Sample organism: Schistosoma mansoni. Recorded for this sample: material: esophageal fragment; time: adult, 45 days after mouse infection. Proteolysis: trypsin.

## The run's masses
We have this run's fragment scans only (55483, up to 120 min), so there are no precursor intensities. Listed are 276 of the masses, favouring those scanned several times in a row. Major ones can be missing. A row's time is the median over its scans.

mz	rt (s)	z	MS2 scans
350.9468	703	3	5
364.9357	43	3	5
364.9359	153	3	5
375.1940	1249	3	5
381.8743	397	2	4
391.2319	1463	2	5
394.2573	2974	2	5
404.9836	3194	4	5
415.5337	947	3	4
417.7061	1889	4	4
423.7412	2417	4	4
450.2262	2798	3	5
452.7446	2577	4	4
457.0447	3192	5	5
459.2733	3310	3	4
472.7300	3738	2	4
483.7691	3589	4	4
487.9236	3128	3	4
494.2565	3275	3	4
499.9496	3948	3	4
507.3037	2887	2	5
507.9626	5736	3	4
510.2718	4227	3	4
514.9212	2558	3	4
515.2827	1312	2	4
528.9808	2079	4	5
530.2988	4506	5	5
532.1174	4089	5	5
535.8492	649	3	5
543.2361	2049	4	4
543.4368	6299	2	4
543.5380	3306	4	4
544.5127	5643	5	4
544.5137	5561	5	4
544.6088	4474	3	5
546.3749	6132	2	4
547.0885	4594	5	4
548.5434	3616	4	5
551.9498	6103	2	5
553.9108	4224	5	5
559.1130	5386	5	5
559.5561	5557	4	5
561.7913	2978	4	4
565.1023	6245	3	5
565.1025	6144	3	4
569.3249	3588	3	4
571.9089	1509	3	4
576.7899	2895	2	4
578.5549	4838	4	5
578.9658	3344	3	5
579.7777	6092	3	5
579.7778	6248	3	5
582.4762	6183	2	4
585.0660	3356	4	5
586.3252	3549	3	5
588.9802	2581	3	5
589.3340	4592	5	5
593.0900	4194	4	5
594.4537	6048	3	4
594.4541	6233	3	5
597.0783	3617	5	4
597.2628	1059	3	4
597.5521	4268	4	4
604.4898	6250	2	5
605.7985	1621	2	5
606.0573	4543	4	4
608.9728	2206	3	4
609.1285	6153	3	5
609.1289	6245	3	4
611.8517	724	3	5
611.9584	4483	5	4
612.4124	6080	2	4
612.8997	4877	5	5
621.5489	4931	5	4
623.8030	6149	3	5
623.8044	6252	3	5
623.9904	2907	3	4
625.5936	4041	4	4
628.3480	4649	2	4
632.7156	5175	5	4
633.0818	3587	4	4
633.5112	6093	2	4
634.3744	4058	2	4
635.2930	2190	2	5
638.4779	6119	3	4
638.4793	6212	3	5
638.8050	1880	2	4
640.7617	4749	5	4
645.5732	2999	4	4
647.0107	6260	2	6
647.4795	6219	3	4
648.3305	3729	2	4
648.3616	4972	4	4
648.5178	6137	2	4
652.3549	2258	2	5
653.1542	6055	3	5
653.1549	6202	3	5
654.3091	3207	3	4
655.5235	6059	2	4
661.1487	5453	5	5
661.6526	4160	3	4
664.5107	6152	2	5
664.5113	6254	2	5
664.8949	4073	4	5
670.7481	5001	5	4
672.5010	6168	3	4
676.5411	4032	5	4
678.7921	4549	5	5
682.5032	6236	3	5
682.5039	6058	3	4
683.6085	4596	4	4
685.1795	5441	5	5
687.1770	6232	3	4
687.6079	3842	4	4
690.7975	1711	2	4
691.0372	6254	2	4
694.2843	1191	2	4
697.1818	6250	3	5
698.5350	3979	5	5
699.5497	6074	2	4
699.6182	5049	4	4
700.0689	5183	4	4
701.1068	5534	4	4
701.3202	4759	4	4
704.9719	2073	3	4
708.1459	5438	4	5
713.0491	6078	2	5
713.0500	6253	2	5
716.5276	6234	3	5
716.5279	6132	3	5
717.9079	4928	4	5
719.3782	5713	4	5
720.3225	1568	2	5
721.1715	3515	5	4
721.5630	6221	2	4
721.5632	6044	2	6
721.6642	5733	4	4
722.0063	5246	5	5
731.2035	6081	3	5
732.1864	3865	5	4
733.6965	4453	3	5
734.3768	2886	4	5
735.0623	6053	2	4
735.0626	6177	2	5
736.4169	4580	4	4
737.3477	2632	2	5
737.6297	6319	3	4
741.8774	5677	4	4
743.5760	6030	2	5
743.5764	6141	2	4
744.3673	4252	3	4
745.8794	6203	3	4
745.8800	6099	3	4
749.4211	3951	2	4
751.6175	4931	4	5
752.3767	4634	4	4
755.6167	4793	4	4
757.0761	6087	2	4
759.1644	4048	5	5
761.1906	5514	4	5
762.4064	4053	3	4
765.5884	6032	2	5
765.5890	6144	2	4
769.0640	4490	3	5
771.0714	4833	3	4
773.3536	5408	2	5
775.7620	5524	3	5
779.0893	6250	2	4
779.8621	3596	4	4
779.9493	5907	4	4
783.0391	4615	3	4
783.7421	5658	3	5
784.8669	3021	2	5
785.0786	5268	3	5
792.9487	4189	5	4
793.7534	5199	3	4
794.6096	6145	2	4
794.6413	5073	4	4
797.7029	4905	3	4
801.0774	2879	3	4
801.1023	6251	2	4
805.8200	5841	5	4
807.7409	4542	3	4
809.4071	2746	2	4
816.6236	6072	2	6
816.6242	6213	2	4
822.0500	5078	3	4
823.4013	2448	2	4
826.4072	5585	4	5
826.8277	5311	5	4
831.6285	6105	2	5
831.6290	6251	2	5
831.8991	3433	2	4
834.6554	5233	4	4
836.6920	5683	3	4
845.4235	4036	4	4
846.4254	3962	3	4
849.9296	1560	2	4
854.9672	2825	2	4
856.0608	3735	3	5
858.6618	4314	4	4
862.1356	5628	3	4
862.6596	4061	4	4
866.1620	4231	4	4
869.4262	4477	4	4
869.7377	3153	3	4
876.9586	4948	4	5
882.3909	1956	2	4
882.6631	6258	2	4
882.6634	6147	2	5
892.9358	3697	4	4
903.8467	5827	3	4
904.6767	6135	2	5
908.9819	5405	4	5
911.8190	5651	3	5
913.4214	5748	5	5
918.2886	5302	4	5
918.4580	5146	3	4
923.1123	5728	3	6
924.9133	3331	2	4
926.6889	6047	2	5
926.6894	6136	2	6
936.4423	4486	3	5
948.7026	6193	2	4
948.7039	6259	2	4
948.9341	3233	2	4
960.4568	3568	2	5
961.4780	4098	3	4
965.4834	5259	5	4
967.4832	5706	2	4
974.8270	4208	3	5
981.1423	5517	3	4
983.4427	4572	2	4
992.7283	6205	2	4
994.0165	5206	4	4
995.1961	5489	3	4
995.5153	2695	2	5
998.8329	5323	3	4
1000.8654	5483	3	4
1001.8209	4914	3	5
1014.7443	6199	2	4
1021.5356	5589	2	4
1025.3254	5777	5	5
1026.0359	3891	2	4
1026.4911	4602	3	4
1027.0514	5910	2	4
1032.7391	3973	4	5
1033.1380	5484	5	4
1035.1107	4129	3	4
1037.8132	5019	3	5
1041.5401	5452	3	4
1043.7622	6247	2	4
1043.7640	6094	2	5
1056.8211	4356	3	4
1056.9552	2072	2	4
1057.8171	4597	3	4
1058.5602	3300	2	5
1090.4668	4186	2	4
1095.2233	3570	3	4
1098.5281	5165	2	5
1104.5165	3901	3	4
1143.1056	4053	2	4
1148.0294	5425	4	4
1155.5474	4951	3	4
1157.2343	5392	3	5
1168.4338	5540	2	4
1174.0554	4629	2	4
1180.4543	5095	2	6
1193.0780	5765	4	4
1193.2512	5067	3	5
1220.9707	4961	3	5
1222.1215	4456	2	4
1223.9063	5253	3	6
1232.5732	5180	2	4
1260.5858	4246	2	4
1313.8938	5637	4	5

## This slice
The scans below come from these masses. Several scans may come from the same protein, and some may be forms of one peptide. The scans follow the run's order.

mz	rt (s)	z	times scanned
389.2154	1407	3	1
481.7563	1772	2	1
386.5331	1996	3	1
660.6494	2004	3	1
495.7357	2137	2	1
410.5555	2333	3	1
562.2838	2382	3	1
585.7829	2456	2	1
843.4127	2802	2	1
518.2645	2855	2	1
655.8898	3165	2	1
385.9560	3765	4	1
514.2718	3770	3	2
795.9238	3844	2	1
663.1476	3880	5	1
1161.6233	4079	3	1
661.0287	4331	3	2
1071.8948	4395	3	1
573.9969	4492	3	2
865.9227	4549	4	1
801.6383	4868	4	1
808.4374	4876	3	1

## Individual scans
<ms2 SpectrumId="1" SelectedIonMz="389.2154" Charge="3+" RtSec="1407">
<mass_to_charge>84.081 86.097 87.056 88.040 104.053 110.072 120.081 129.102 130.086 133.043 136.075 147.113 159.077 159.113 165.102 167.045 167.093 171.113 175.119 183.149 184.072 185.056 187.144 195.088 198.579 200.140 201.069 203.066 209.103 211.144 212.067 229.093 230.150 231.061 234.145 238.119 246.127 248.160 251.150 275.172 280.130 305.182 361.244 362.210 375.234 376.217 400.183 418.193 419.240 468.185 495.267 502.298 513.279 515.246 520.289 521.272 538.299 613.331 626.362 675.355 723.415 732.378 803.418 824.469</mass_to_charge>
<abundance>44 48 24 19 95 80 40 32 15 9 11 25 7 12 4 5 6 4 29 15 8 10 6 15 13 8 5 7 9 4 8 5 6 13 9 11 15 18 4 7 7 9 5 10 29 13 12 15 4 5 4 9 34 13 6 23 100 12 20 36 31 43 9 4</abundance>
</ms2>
Interpretation: NNITPLHAASK
Conf.: firm
Also possible: n/a
Explained peaks: {"imm H": 110.072, "imm L/I": 86.097, "imm K-NH3": 84.081, "y5": 513.279, "y1-H2O": 129.102, "y7": 723.415, "y1": 147.113, "a1": 87.056, "y6": 626.362, "y1-NH3": 130.086, "y4": 376.217, "y7^2": 362.210, "y3": 305.182, "y2": 234.145, "b2-NH3": 212.067, "b2": 229.093, "int(PLHA)": 419.240, "y5-H2O": 495.267, "y8": 824.469}
Further peaks fit a co-eluting peptide: MDDAGHYTVR, 3+, precursor 388.84. Ions: y1 175.119, y3 375.234, y4 538.299, y5 675.355, y6 732.378, y7 803.418

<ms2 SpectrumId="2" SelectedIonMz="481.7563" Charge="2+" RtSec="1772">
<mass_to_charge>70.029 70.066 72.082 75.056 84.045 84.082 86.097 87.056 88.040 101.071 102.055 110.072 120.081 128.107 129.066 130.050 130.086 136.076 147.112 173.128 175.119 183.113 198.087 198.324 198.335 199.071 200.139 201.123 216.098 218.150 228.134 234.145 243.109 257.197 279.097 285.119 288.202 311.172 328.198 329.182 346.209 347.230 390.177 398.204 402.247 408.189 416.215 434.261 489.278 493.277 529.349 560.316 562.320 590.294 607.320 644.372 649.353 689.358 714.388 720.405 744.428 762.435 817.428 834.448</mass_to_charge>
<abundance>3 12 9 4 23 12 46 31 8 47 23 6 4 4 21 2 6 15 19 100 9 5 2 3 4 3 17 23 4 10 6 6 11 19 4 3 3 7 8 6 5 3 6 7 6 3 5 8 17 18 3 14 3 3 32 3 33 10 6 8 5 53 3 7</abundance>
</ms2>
Interpretation: GANINFQAK
Conf.: firm
Also possible: n/a
Explained peaks: {"a2": 101.071, "imm L/I": 86.097, "y5": 607.320, "imm N": 87.056, "y2-NH3": 201.123, "imm Q-NH3": 84.045, "b2": 129.066, "y1": 147.112, "y4": 493.277, "y2-H2O": 200.139, "imm K-NH3": 84.082, "b3": 243.109, "y2": 218.150, "y6": 720.405, "y3-H2O": 328.198, "y7": 834.448, "y1-NH3": 130.086, "y3-NH3": 329.182, "int(NFQ)": 390.177, "y3": 346.209, "imm F": 120.081, "y7-NH3": 817.428, "y5-NH3": 590.294}
Further peaks fit a co-eluting peptide: YDEESEEASNLR, 3+, precursor 481.21. Ions: y1 175.119, b2 279.097, y2 288.202, y3 402.247, y4 489.278, y5 560.316, y6 689.358

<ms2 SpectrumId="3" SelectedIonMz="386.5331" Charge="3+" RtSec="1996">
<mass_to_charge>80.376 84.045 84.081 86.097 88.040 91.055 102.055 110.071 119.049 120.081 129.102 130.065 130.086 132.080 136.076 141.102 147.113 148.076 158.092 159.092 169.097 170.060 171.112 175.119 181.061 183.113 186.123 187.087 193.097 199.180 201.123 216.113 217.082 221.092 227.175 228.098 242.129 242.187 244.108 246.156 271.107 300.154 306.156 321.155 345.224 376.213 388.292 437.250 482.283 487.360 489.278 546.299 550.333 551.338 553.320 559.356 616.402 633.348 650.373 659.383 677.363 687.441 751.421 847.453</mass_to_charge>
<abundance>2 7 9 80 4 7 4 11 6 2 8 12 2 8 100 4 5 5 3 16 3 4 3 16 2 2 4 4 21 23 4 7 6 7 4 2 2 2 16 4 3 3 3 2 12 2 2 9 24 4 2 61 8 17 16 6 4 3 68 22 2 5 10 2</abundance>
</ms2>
Interpretation: YGWTPAHVAR
Conf.: firm
Also possible: n/a
Explained peaks: {"imm Y": 136.076, "y6": 650.373, "y4": 482.283, "a2": 193.097, "imm W": 159.092, "y5": 553.320, "y1": 175.119, "int(GW)": 244.108, "y3": 345.224, "imm H": 110.071, "y7": 751.421, "b2": 221.092, "int(GW-CO)": 216.113, "y2": 246.156, "int(PA-CO)": 141.102, "int(PA)": 169.097, "int(PAH)": 306.156, "int(VA)": 171.112, "y6-NH3": 633.348, "y1-NH3": 158.092, "y7^2": 376.213}
Further peaks fit a co-eluting peptide: DEEVAEVLKK, 3+, precursor 387.21. Ions: y1 147.113, y3 388.292, y4 487.360, y5 616.402, y6 687.441

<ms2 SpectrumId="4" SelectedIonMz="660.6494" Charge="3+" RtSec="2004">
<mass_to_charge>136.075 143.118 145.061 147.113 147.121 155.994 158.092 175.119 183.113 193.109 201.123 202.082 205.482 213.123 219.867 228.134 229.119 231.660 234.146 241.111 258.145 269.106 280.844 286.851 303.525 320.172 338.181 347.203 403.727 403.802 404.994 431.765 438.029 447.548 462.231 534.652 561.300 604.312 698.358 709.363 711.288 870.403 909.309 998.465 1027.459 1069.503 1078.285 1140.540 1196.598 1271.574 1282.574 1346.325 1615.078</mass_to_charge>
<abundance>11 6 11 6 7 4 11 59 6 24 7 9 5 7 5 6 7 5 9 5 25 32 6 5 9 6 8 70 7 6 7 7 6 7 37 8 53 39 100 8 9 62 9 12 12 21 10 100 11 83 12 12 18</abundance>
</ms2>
Interpretation: SGLNSLHMAAQGDHVDTAR
Conf.: firm
Also possible: n/a
Explained peaks: {"y6": 698.358, "y11": 1140.540, "y12": 1271.574, "y3": 347.203, "y8": 870.403, "y1": 175.119, "y5": 561.300, "y4": 462.231, "int(HM)": 269.106, "b3": 258.145, "y10": 1069.503, "b13": 1282.574, "y9": 998.465, "b2": 145.061, "y1-NH3": 158.092, "int(NS)": 202.082, "int(SLH)": 338.181, "b7": 709.363, "int(SL)": 201.123, "int(SLH-H2O)": 320.172, "int(LN)": 228.134, "int(SL-H2O)": 183.113, "int(HM-CO)": 241.111}

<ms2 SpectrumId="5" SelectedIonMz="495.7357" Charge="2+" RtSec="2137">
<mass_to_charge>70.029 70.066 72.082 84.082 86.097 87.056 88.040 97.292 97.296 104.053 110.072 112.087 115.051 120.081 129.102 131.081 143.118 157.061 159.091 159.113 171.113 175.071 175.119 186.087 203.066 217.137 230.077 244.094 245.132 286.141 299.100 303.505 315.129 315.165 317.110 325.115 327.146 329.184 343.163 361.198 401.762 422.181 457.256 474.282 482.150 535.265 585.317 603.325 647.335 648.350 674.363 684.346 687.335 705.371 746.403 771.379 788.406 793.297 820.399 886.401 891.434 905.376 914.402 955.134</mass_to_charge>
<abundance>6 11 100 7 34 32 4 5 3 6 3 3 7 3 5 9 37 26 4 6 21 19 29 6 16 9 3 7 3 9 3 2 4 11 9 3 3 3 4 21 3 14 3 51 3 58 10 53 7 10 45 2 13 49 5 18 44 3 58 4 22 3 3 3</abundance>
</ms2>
Interpretation: SDNAEIWR
Conf.: firm
Also possible: n/a
Explained peaks: {"y4": 603.325, "y3": 474.282, "y5": 674.363, "y6": 788.406, "imm L/I": 86.097, "imm N": 87.056, "y1": 175.119, "y2": 361.198, "a2": 175.071, "y6-NH3": 771.379, "b2": 203.066, "y4-H2O": 585.317, "b3": 317.110, "y7-NH3": 886.401, "imm D": 88.040, "imm W": 159.091, "int(NAE)": 315.129, "b3-H2O": 299.100, "imm R-NH3": 112.087, "y3-NH3": 457.256}
Further peaks fit a co-eluting peptide: VADGILSC[Carbamidomethyl]R, 2+, precursor 495.76. Ions: b2 171.113, b3 286.141, b4 343.163, y3 422.181, y4 535.265, y5 648.350, y6 705.371, y7 820.399, y8 891.434

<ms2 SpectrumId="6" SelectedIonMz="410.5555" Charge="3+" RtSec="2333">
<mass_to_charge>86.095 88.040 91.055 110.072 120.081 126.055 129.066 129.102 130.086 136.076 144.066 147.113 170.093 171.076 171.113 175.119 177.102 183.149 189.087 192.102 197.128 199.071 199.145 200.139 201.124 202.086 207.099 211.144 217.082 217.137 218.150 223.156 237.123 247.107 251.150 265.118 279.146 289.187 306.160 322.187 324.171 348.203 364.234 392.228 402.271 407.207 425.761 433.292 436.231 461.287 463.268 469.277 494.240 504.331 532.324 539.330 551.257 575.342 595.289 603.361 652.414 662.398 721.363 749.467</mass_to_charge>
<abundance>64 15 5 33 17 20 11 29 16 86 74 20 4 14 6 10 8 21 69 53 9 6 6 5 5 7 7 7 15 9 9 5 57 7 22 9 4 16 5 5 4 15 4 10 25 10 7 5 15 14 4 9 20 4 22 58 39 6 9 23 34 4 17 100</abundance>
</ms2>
Interpretation: DTYTPLHLAAK
Conf.: firm
Also possible: n/a
Explained peaks: {"y7": 749.467, "imm Y": 136.076, "a2": 189.087, "imm L/I": 86.095, "y5": 539.330, "int(TY-CO)": 237.123, "y6": 652.414, "imm H": 110.072, "y1-H2O": 129.102, "y4": 402.271, "int(PLHLAA)": 603.361, "int(PLHLA)": 532.324, "int(LH)": 251.150, "int(PL-CO)": 183.149, "y1": 147.113, "y1-NH3": 130.086, "y3": 289.187, "int(PLH)": 348.203, "a1": 88.040, "b2": 217.082, "int(PLHL)": 461.287, "int(TY)": 265.118, "y2": 218.150, "int(PL)": 211.144, "y8^2": 425.761, "int(TY-H2O)": 247.107, "b2-H2O": 199.071, "y2-NH3": 201.124, "int(LH-CO)": 223.156, "int(HLA)": 322.187, "y2-H2O": 200.139, "int(LHL)": 364.234}

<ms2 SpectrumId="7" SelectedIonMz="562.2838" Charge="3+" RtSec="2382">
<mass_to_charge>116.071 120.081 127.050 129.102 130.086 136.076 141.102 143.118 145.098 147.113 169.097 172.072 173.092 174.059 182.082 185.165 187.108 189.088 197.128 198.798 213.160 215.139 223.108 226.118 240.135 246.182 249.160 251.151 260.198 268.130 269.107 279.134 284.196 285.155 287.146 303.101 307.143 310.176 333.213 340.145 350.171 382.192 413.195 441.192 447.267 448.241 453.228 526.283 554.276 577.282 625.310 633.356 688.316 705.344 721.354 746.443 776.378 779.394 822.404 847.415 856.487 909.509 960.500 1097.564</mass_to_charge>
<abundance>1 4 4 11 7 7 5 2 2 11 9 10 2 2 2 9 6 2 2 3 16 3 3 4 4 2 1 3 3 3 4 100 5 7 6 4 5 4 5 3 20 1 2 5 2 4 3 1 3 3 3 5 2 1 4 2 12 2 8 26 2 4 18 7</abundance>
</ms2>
Interpretation: NGLTAMHLAAQEDSVK
Conf.: firm
Also possible: n/a
Explained peaks: {"y8": 847.415, "y9": 960.500, "y7": 776.378, "y1-H2O": 129.102, "y1": 147.113, "b2": 172.072, "y10": 1097.564, "y1-NH3": 130.086, "b3": 285.155, "y3": 333.213, "int(TAMH)": 441.192, "y4": 448.241, "int(AMH)": 340.145, "y5": 577.282, "int(AMHL)": 453.228, "b3-NH3": 268.130, "y2": 246.182, "y6-NH3": 688.316, "y6": 705.344, "int(MHL)": 382.192}

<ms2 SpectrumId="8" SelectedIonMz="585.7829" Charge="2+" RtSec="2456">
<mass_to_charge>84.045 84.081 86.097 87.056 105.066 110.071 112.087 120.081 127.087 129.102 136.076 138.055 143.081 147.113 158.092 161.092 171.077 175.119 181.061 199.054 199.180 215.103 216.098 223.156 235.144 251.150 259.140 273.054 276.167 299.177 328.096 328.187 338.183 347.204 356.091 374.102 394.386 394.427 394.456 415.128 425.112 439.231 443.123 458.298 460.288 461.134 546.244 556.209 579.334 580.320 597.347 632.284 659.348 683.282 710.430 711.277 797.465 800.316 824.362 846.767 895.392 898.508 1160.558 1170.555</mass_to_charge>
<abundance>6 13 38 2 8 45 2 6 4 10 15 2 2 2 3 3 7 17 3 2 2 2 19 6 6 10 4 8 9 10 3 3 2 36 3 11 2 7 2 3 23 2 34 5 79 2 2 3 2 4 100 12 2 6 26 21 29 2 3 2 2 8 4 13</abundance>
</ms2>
Interpretation: C[Pyro-carbamidomethyl]ETSLHLATR
Conf.: fair
Also possible: n/a
Explained peaks: {"y5": 597.347, "y4": 460.288, "imm H": 110.071, "imm L/I": 86.097, "y3": 347.204, "b4-H2O": 443.123, "y7": 797.465, "y6": 710.430, "b6": 711.277, "y1": 175.119, "parent": 1170.555, "b3": 374.102, "int(LH)": 251.150, "y5^2": 299.177, "y2": 276.167, "y8": 898.508, "b2": 273.054, "a6": 683.282, "int(LH-CO)": 223.156, "imm E-H2O": 84.045, "y5-NH3": 580.320, "y2-NH3": 259.140, "b7": 824.362, "b3-H2O": 356.091, "b5-H2O": 556.209, "y1-NH3": 158.092, "b4": 461.134, "imm R-NH3": 112.087, "b8": 895.392, "int(SLH)": 338.183, "y5-H2O": 579.334, "int(TSLH)": 439.231}

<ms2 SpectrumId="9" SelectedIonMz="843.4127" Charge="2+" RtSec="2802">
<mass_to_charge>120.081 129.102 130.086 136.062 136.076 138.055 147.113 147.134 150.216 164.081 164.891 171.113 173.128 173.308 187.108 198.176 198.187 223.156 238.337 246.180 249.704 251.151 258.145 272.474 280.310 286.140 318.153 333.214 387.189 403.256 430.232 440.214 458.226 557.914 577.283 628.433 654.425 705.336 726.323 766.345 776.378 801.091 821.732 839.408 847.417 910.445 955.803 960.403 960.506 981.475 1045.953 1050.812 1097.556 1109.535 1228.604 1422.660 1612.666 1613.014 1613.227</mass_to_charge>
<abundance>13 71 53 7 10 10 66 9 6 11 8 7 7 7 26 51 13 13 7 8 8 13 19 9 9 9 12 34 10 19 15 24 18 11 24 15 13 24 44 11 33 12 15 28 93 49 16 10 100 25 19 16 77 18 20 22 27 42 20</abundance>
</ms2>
Compared with scan 7, this peptide measures about 0.98 Da heavier. The peaks in common include that scan's y2, y3, y5, y6, y7, y8, y9 and y10. Moved by the same mass: scan 7's b3 to 286.140.
Interpretation: N[Deamidated]GLTAMHLAAQEDSVK
Conf.: firm
Also possible: n/a
Explained peaks: {"y9": 960.506, "y8": 847.417, "y10": 1097.556, "y1-H2O": 129.102, "y1": 147.113, "y1-NH3": 130.086, "b9": 910.445, "b7": 726.323, "y3": 333.214, "y7": 776.378, "b8": 839.408, "int(SV)": 187.108, "b10": 981.475, "y5": 577.283, "b5-H2O": 440.214, "y6": 705.336, "y11": 1228.604, "a3": 258.145, "b11": 1109.535, "b5": 458.226, "y4-H2O": 430.232, "int(HL)": 251.151, "int(HL-CO)": 223.156, "b4": 387.189, "b3": 286.140, "y2": 246.180, "int(GL)": 171.113}

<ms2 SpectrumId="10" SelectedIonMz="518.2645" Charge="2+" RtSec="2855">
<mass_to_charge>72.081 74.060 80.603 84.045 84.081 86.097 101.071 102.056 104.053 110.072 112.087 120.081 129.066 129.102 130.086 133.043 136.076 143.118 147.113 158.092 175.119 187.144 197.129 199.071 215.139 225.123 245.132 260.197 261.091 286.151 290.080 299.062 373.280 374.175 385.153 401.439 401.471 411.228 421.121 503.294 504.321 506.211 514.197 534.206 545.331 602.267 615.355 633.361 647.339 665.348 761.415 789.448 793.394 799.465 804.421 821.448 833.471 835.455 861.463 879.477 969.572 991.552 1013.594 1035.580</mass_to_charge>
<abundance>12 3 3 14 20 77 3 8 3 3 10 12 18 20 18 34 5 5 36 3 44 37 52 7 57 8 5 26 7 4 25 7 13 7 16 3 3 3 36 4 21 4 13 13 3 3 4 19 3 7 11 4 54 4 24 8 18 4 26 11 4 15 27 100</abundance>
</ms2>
Interpretation: EIC[Carbamidomethyl]EMLLK
Conf.: firm
Also possible: n/a
Explained peaks: {"imm L/I": 86.097, "a2": 215.139, "y6": 793.394, "int(C[Carbamidomethyl]EM)": 421.121, "y1": 147.113, "imm C(cam)": 133.043, "y2": 260.197, "y4": 504.321, "y1-H2O": 129.102, "imm K-NH3": 84.081, "y5": 633.361, "y1-NH3": 130.086, "b3-H2O": 385.153, "imm E-H2O": 84.045, "int(IC[Carbamidomethyl]EM)": 534.206, "y3": 373.280, "b4-H2O": 514.197, "a1": 102.056, "b2-H2O": 225.123, "int(EML)": 374.175, "y5-H2O": 615.355, "imm M": 104.053}

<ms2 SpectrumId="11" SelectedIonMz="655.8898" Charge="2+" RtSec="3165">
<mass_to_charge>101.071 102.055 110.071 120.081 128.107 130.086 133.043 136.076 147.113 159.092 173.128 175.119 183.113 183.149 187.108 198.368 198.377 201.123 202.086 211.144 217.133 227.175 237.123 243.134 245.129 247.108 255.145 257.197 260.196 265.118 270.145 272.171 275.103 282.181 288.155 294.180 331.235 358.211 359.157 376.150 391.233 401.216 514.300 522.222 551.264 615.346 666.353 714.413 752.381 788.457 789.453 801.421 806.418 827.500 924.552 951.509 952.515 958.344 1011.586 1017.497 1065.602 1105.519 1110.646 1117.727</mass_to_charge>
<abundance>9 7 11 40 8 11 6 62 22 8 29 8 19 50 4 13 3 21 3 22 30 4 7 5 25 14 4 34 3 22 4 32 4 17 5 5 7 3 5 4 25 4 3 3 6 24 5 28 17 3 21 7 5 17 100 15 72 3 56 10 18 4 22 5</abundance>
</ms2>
Interpretation: VTVSPIVTLEPR
Conf.: firm
Also possible: n/a
Explained peaks: {"y8": 924.552, "y9": 1011.586, "y2": 272.171, "a2": 173.128, "y6": 714.413, "y5": 615.346, "y10": 1110.646, "b2": 201.123, "b2-H2O": 183.113, "y7": 827.500, "b3-H2O": 282.181, "y1": 175.119, "imm E": 102.055, "int(TVS)": 288.155, "y2-NH3": 255.145, "int(TVS-H2O)": 270.145, "y3": 401.216, "y4": 514.300}
Further peaks fit a co-eluting peptide: FPIYTEQVALK, 2+, precursor 654.86. Ions: y1 147.113, b2 245.129, y2 260.196, y3 331.235, b3 358.211, y7 788.457, y8 951.509

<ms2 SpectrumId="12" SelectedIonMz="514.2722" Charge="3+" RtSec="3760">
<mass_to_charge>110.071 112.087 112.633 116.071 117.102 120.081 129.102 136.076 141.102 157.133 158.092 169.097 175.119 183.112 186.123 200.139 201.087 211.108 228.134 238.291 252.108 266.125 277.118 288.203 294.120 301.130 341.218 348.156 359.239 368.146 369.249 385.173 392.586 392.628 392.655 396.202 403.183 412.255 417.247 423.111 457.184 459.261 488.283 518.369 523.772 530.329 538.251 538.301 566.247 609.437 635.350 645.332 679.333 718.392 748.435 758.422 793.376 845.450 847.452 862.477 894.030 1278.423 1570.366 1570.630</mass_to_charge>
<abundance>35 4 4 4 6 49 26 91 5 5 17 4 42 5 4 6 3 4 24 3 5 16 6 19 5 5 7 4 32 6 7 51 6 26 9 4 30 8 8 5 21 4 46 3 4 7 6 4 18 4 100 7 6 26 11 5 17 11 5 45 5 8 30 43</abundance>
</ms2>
Interpretation: HQHYLNIFEALR
Conf.: firm
Also possible: n/a
Explained peaks: {"y5": 635.350, "imm Y": 136.076, "b3-H2O": 385.173, "imm F": 120.081, "y4": 488.283, "y7": 862.477, "y1": 175.119, "imm H": 110.071, "y3": 359.239, "b3": 403.183, "int(LN)": 228.134, "y2": 288.203, "b4": 566.247, "b6": 793.376, "y1-NH3": 158.092, "b2": 266.125, "y7-NH3": 845.450, "y6": 748.435, "int(LNI)": 341.218, "int(LN-CO)": 200.139, "b5": 679.333, "int(FE)": 277.118, "a4": 538.251, "int(HY)": 301.130, "imm R-NH3": 112.087, "int(FEA)": 348.156, "int(EA)": 201.087}

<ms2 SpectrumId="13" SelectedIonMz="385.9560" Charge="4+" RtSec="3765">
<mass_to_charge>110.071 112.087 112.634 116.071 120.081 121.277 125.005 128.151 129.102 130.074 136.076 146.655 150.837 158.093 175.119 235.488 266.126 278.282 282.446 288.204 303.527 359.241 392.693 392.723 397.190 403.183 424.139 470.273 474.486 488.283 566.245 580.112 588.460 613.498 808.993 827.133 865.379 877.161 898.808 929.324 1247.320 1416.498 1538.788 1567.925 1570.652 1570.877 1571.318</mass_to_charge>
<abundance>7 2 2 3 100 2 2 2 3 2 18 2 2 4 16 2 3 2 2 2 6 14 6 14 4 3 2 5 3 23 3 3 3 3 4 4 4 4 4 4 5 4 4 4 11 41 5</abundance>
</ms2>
Same neutral mass as scan 12, at another charge and at about the same time. The peaks in common include that scan's b2, b3, b4, y1, y2, y3 and y4.
Interpretation: HQHYLNIFEALR
Conf.: firm
Also possible: n/a
Explained peaks: {"imm F": 120.081, "y4": 488.283, "imm Y": 136.076, "y1": 175.119, "y3": 359.241, "imm H": 110.071, "y4-H2O": 470.273, "b6^2": 397.190, "y1-NH3": 158.093, "b4": 566.245, "b2": 266.126, "b3": 403.183, "y2": 288.204, "imm R-NH3": 112.087}

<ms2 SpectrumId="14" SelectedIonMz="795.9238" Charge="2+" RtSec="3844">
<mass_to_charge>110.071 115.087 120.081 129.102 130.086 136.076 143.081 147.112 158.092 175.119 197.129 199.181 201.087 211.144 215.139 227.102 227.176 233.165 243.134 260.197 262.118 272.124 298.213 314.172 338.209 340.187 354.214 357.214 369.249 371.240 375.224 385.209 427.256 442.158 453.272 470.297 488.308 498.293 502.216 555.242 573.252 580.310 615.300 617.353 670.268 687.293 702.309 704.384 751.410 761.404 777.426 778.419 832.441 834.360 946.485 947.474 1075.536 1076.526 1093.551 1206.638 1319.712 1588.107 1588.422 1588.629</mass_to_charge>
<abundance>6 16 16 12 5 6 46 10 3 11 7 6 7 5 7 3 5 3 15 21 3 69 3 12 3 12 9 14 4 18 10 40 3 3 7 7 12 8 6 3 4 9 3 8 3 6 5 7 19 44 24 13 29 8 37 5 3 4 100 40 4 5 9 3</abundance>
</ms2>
Interpretation: AAELLFNAGSELDLK
Conf.: firm
Also possible: n/a
Explained peaks: {"y10": 1093.551, "b3": 272.124, "b2": 143.081, "y7": 761.404, "b4": 385.209, "y11": 1206.638, "y9": 946.485, "y8": 832.441, "y2": 260.197, "imm F": 120.081, "a2": 115.087, "int(EL)": 243.134, "y3-H2O": 357.214, "y1-H2O": 129.102, "y4": 488.308, "int(AEL)": 314.172, "y1": 147.112, "y3": 375.224, "y5": 617.353, "b5": 498.293, "y6": 704.384, "int(AE)": 201.087, "y4-H2O": 470.297, "int(EL-CO)": 215.139, "int(LL-CO)": 199.181, "int(LL)": 227.176, "y1-NH3": 130.086, "y10-NH3": 1076.526, "y12": 1319.712, "y10-H2O": 1075.536, "int(AELL)": 427.256, "int(FN)": 262.118}

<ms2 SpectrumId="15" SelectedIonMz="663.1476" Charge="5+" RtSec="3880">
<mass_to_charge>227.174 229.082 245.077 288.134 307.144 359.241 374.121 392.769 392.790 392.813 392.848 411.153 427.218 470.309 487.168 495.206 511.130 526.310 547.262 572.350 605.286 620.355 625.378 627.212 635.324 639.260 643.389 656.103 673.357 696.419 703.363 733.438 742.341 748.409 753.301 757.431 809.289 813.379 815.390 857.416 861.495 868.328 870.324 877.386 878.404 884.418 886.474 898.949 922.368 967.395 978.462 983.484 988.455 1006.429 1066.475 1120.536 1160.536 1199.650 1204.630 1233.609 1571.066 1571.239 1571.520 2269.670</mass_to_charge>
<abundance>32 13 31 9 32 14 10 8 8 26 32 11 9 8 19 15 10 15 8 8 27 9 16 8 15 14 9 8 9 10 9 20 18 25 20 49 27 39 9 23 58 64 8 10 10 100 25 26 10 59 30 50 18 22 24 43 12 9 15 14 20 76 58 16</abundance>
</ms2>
Interpretation: LLLQHGAQIDDPTIDYLTALHVAAHC[Carbamidomethyl]GNVR
Conf.: good
Also possible: n/a
Explained peaks: {"y8": 884.418, "b8": 861.495, "y9": 983.484, "y10": 1120.536, "y7": 813.379, "b2": 227.174, "y5": 605.286, "y16^2": 898.949, "b7": 733.438, "y6": 742.341, "b11": 1204.630, "y11": 1233.609, "int(DPTI)": 427.218, "y13^2": 703.363}

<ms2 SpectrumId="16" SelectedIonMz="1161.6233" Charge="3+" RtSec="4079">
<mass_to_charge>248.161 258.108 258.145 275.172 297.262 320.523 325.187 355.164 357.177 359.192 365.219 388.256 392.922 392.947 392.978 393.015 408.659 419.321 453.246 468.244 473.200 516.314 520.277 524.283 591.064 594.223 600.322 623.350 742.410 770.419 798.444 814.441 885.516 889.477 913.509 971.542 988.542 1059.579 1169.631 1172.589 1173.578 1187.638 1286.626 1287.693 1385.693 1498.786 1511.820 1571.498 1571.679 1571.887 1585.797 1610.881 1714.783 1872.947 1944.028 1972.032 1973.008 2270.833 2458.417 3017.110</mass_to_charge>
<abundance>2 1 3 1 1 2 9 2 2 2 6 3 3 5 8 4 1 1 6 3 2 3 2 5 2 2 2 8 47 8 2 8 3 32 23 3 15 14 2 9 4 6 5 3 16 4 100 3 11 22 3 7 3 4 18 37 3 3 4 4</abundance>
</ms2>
Interpretation: IRQESSLVGSDGGVLSSTVVPQVQAVFPEGALQK
Conf.: firm
Also possible: n/a
Explained peaks: {"y14": 1511.820, "y7": 742.410, "b20": 1972.032, "y8": 889.477, "b8": 913.509, "a20": 1944.028, "b14": 1385.693, "y9": 988.542, "y10": 1059.579, "int(VPQ)": 325.187, "b11": 1172.589, "b7": 814.441, "int(PQVQAV)": 623.350, "y15": 1610.881, "int(PQVQ)": 453.246, "y11": 1187.638, "b13": 1286.626, "int(PQVQA)": 524.283, "b15": 1498.786, "b19": 1872.947, "b16": 1585.797, "a8": 885.516, "int(PEGAL)": 468.244, "y3": 388.256, "y5": 516.314, "y2-NH3": 258.145, "b10-H2O^2": 520.277, "y11-H2O": 1169.631, "int(QE)": 258.108, "y2": 275.172}

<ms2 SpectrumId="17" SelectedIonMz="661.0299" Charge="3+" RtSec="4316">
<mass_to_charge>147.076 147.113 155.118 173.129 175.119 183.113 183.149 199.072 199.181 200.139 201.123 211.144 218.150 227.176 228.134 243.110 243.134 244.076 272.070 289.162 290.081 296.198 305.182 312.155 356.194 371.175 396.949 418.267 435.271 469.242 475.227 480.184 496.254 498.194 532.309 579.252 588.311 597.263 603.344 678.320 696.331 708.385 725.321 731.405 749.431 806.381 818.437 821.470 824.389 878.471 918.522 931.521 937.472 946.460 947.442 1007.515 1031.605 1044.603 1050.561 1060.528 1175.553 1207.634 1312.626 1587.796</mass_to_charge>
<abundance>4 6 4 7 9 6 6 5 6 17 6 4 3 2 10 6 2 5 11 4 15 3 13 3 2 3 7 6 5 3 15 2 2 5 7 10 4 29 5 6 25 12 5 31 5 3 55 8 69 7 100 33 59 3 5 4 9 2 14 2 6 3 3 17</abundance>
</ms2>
Interpretation: SGHDTVVQLLLSAGANISAK
Conf.: firm
Also possible: n/a
Explained peaks: {"b8": 824.389, "b9": 937.472, "y9": 818.437, "y10": 931.521, "y8": 731.405, "b6": 597.263, "b7": 696.331, "y2-H2O": 200.139, "b10": 1050.561, "y3": 305.182, "b6-H2O": 579.252, "int(VQ)": 228.134, "y5": 532.309, "b7-H2O": 678.320, "int(LL-CO)": 199.181, "y2-NH3": 201.123, "y4": 418.267, "y1": 147.113, "int(GAN)": 243.110, "b5": 498.194, "y6": 603.344, "y2": 218.150, "b9^2": 469.242, "b8-H2O": 806.381, "y11": 1044.603, "int(GANI)": 356.194, "b5-H2O": 480.184, "int(LL)": 227.176}
Further peaks fit a co-eluting peptide: ISLEEYLNALR, 2+, precursor 660.86. Ions: y1 175.119, y6 749.431, y7 878.471, y8 1007.515, y10 1207.634

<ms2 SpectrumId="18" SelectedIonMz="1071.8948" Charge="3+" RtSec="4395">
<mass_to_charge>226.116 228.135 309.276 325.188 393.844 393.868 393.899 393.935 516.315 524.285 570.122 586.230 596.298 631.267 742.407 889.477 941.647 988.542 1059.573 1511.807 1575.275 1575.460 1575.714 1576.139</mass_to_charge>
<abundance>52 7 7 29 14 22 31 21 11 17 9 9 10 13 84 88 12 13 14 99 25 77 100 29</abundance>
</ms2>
Compared with scan 16, this peptide measures about 269.19 Da lighter. Shared peaks include that scan's y5, y7, y8, y9, y10 and y14.
Interpretation: QESSLVGSDGGVLSSTVVPQVQAVFPEGALQK
Conf.: tentative
Also possible: n/a
Explained peaks: {"y14": 1511.807, "y8": 889.477, "y7": 742.407, "int(VPQ)": 325.188, "int(PQVQA)": 524.285, "y10": 1059.573, "y9": 988.542, "y5": 516.315, "int(PEGALQ)": 596.298}

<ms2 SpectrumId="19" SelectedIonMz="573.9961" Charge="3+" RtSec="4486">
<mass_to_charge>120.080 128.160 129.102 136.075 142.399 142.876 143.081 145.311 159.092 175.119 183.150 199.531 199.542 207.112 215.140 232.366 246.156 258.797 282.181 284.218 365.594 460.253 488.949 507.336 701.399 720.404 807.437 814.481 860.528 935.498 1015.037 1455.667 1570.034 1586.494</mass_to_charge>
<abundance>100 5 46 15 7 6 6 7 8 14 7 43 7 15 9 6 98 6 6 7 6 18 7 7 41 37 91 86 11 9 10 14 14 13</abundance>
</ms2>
Interpretation: KPIASGFLVSFLVDAR
Conf.: good
Also possible: n/a
Explained peaks: {"imm F": 120.080, "y2": 246.156, "y7": 807.437, "b8": 814.481, "b7": 701.399, "y6": 720.404, "y4": 460.253, "y1": 175.119, "int(PIA)": 282.181}

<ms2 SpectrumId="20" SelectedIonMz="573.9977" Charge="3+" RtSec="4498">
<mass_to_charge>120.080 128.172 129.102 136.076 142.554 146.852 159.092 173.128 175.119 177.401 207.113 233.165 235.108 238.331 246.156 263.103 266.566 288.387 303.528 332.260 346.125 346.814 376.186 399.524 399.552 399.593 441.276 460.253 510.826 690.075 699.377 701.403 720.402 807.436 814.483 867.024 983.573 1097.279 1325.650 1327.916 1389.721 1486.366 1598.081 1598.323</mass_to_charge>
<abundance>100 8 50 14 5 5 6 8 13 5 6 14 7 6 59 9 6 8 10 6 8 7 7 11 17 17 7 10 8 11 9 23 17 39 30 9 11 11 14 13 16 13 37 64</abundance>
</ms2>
Same precursor as scan 19 and at about the same time. Shared peaks include that scan's b7, b8, y1, y2, y4, y6 and y7.
Interpretation: KPIASGFLVSFLVDAR
Conf.: good
Also possible: n/a
Explained peaks: {"imm F": 120.080, "y2": 246.156, "y7": 807.436, "b8": 814.483, "b7": 701.403, "y6": 720.402, "y1": 175.119, "y4": 460.253, "int(SF)": 235.108, "int(SF-CO)": 207.113}

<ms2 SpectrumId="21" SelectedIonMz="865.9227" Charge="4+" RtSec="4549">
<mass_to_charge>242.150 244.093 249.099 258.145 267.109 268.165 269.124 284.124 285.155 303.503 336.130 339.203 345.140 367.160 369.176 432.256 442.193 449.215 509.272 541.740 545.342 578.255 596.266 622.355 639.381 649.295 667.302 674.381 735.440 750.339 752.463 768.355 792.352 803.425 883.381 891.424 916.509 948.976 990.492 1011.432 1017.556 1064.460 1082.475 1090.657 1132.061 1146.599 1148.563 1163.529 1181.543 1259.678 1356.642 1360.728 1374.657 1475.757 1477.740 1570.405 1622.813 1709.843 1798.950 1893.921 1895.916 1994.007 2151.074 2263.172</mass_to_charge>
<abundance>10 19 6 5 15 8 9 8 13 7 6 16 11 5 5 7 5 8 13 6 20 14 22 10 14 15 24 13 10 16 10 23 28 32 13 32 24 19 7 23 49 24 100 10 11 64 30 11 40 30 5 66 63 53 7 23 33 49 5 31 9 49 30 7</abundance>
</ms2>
Interpretation: EHSLEATDQAVQSAVGQSFDTLETLEELREK
Conf.: firm
Also possible: n/a
Explained peaks: {"b10": 1082.475, "y11": 1360.728, "y9": 1146.599, "y12": 1475.757, "y14": 1709.843, "y8": 1017.556, "y17": 1994.007, "b11": 1181.543, "y13": 1622.813, "y6": 803.425, "y10": 1259.678, "y7": 916.509, "b10-H2O": 1064.460, "b6": 667.302, "b7": 768.355, "b9": 1011.432, "b5": 596.266, "y4": 545.342, "int(DQ)": 244.093, "b7-H2O": 750.339, "b2": 267.109, "b6-H2O": 649.295, "b5-H2O": 578.255, "b8": 883.381, "int(VGQ)": 285.155, "y5": 674.381, "int(TDQ)": 345.140, "y20-NH3^2": 1132.061, "b11-H2O": 1163.529, "b4-H2O": 449.215, "y3": 432.256, "b3-H2O": 336.130, "b2-H2O": 249.099, "b10^2": 541.740, "b8^2": 442.193, "y2-H2O": 258.145}
Further peaks fit a co-eluting peptide: LQIGNILPIGAMPEGTVVC[Carbamidomethyl]NLEEK, 3+, precursor 865.79. Ions: b2 242.150, b6 639.381, b7 752.463, y6 792.352, y7 891.424, y8 990.492, b11 1090.657, y10 1148.563, y12 1374.657

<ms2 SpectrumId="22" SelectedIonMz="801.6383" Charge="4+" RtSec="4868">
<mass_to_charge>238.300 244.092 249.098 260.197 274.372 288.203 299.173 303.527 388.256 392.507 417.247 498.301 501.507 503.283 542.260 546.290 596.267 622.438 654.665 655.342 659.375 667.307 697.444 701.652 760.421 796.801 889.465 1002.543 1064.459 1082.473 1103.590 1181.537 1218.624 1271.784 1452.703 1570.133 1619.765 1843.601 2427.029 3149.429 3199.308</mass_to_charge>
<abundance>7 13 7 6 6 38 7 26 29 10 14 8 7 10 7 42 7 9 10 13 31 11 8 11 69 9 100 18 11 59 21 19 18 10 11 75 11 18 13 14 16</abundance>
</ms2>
Compared with scan 21, the neutral mass is about 257.14 Da lighter. The peaks in common include scan 21's b5, b6, b10 and b11. Moved by the same mass: scan 21's y4 to 288.203 (y2 here), y5 to 417.247 (y3 here), y6 to 546.290 (y4 here), y7 to 659.375 (y5 here), y8 to 760.421 (y6 here).
Interpretation: EHSLEATDQAVQSAVGQSFDTLETLEELR
Conf.: firm
Also possible: n/a
Explained peaks: {"y7": 889.465, "y6": 760.421, "b10": 1082.473, "y4": 546.290, "y2": 288.203, "y5": 659.375, "y9": 1103.590, "b11": 1181.537, "y10": 1218.624, "y8": 1002.543, "y3": 417.247, "int(DQ)": 244.092, "b6": 667.307, "b10-H2O": 1064.459, "b5": 596.267, "int(QAV)": 299.173, "b2-H2O": 249.098}

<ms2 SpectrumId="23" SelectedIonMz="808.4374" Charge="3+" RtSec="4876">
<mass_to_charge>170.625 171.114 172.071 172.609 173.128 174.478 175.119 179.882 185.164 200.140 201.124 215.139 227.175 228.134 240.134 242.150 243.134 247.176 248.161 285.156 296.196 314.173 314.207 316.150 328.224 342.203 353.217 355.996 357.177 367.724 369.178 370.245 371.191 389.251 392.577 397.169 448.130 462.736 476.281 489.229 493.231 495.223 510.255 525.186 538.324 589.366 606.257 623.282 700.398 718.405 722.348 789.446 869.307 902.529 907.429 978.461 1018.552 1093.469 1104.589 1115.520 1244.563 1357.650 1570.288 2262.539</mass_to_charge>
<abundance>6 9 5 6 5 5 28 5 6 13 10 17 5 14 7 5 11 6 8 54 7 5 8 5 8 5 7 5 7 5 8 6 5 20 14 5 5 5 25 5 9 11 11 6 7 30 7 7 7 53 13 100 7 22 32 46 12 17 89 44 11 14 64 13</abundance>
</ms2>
Interpretation: IGNLELVTLLLEHAANVQC[Carbamidomethyl]STK
Conf.: firm
Also possible: n/a
Explained peaks: {"b3": 285.156, "y9": 978.461, "y10": 1115.520, "y8": 907.429, "y12": 1357.650, "y6": 722.348, "y11": 1244.563, "b5-NH3": 510.255, "y4": 495.223, "b2": 171.114, "int(LVT)": 314.207, "int(TLL)": 328.224, "y2": 248.161, "int(NLE)": 357.177, "int(LVT-H2O)": 296.196, "y5-NH3": 606.257, "y5": 623.282, "int(ELV)": 342.203}
Further peaks fit a co-eluting peptide: VSYELQNSGDLISDIAEISTIR, 3+, precursor 808.41. Ions: y1 175.119, y3 389.251, y4 476.281, y5 589.366, y6 718.405, y7 789.446, y8 902.529, y10 1104.589

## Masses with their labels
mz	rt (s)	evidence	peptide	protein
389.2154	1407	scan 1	NNITPLHAASK	Putative ankyrin 2,3/unc44 (A0A3Q0KP19)
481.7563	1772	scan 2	GANINFQAK	Putative ankyrin 2,3/unc44 (A0A3Q0KP19)
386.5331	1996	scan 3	YGWTPAHVAR	Putative ankyrin 2,3/unc44 (A0A3Q0KP19)
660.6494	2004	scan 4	SGLNSLHMAAQGDHVDTAR	Putative ankyrin 2,3/unc44 (A0A3Q0KP19)
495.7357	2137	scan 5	SDNAEIWR	Putative ankyrin 2,3/unc44 (A0A3Q0KP19)
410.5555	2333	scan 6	DTYTPLHLAAK	Putative ankyrin 2,3/unc44 (A0A3Q0KP19)
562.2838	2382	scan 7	NGLTAMHLAAQEDSVK	Putative ankyrin 2,3/unc44 (A0A3Q0KP19)
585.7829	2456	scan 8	C[Pyro-carbamidomethyl]ETSLHLATR (uncertain)	Putative ankyrin 2,3/unc44 (A0A3Q0KP19), if the peptide is right
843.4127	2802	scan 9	N[Deamidated]GLTAMHLAAQEDSVK	Putative ankyrin 2,3/unc44 (A0A3Q0KP19)
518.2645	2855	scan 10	EIC[Carbamidomethyl]EMLLK	Putative ankyrin 2,3/unc44 (A0A3Q0KP19)
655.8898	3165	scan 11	VTVSPIVTLEPR	Putative ankyrin 2,3/unc44 (A0A3Q0KP19)
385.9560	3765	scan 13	HQHYLNIFEALR	Putative ankyrin 2,3/unc44 (A0A3Q0KP19)
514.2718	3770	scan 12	HQHYLNIFEALR	Putative ankyrin 2,3/unc44 (A0A3Q0KP19)
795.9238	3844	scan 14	AAELLFNAGSELDLK	Putative ankyrin 2,3/unc44 (A0A3Q0KP19)
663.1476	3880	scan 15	LLLQHGAQIDDPTIDYLTALHVAAHC[Carbamidomethyl]GNVR	Putative ankyrin 2,3/unc44 (A0A3Q0KP19)
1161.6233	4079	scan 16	IRQESSLVGSDGGVLSSTVVPQVQAVFPEGALQK	Putative ankyrin 2,3/unc44 (A0A3Q0KP19)
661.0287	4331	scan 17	SGHDTVVQLLLSAGANISAK	Putative ankyrin 2,3/unc44 (A0A3Q0KP19)
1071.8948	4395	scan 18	QESSLVGSDGGVLSSTVVPQVQAVFPEGALQK (uncertain)	Putative ankyrin 2,3/unc44 (A0A3Q0KP19), if the peptide is right
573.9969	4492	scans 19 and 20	KPIASGFLVSFLVDAR	Putative ankyrin 2,3/unc44 (A0A3Q0KP19)
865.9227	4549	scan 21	EHSLEATDQAVQSAVGQSFDTLETLEELREK	Putative ankyrin 2,3/unc44 (A0A3Q0KP19)
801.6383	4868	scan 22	EHSLEATDQAVQSAVGQSFDTLETLEELR	Putative ankyrin 2,3/unc44 (A0A3Q0KP19)
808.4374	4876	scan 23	IGNLELVTLLLEHAANVQC[Carbamidomethyl]STK	Putative ankyrin 2,3/unc44 (A0A3Q0KP19)

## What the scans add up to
- Scans 1, 2, 3, 4, 5, 6, 7, 9, 10, 11, 12, 13, 14, 15, 16, 17, 19, 20, 21, 22 and 23: 18 peptides of Putative ankyrin 2,3/unc44 (A0A3Q0KP19). These scans cover residues 242-261, 295-314, 317-365, 493-525, 530-537, 701-731, 800-821, 1042-1057, 1146-1184, 1204-1237 and 1261-1272 of its 2201 residues. Scans 8 and 18 may belong here too.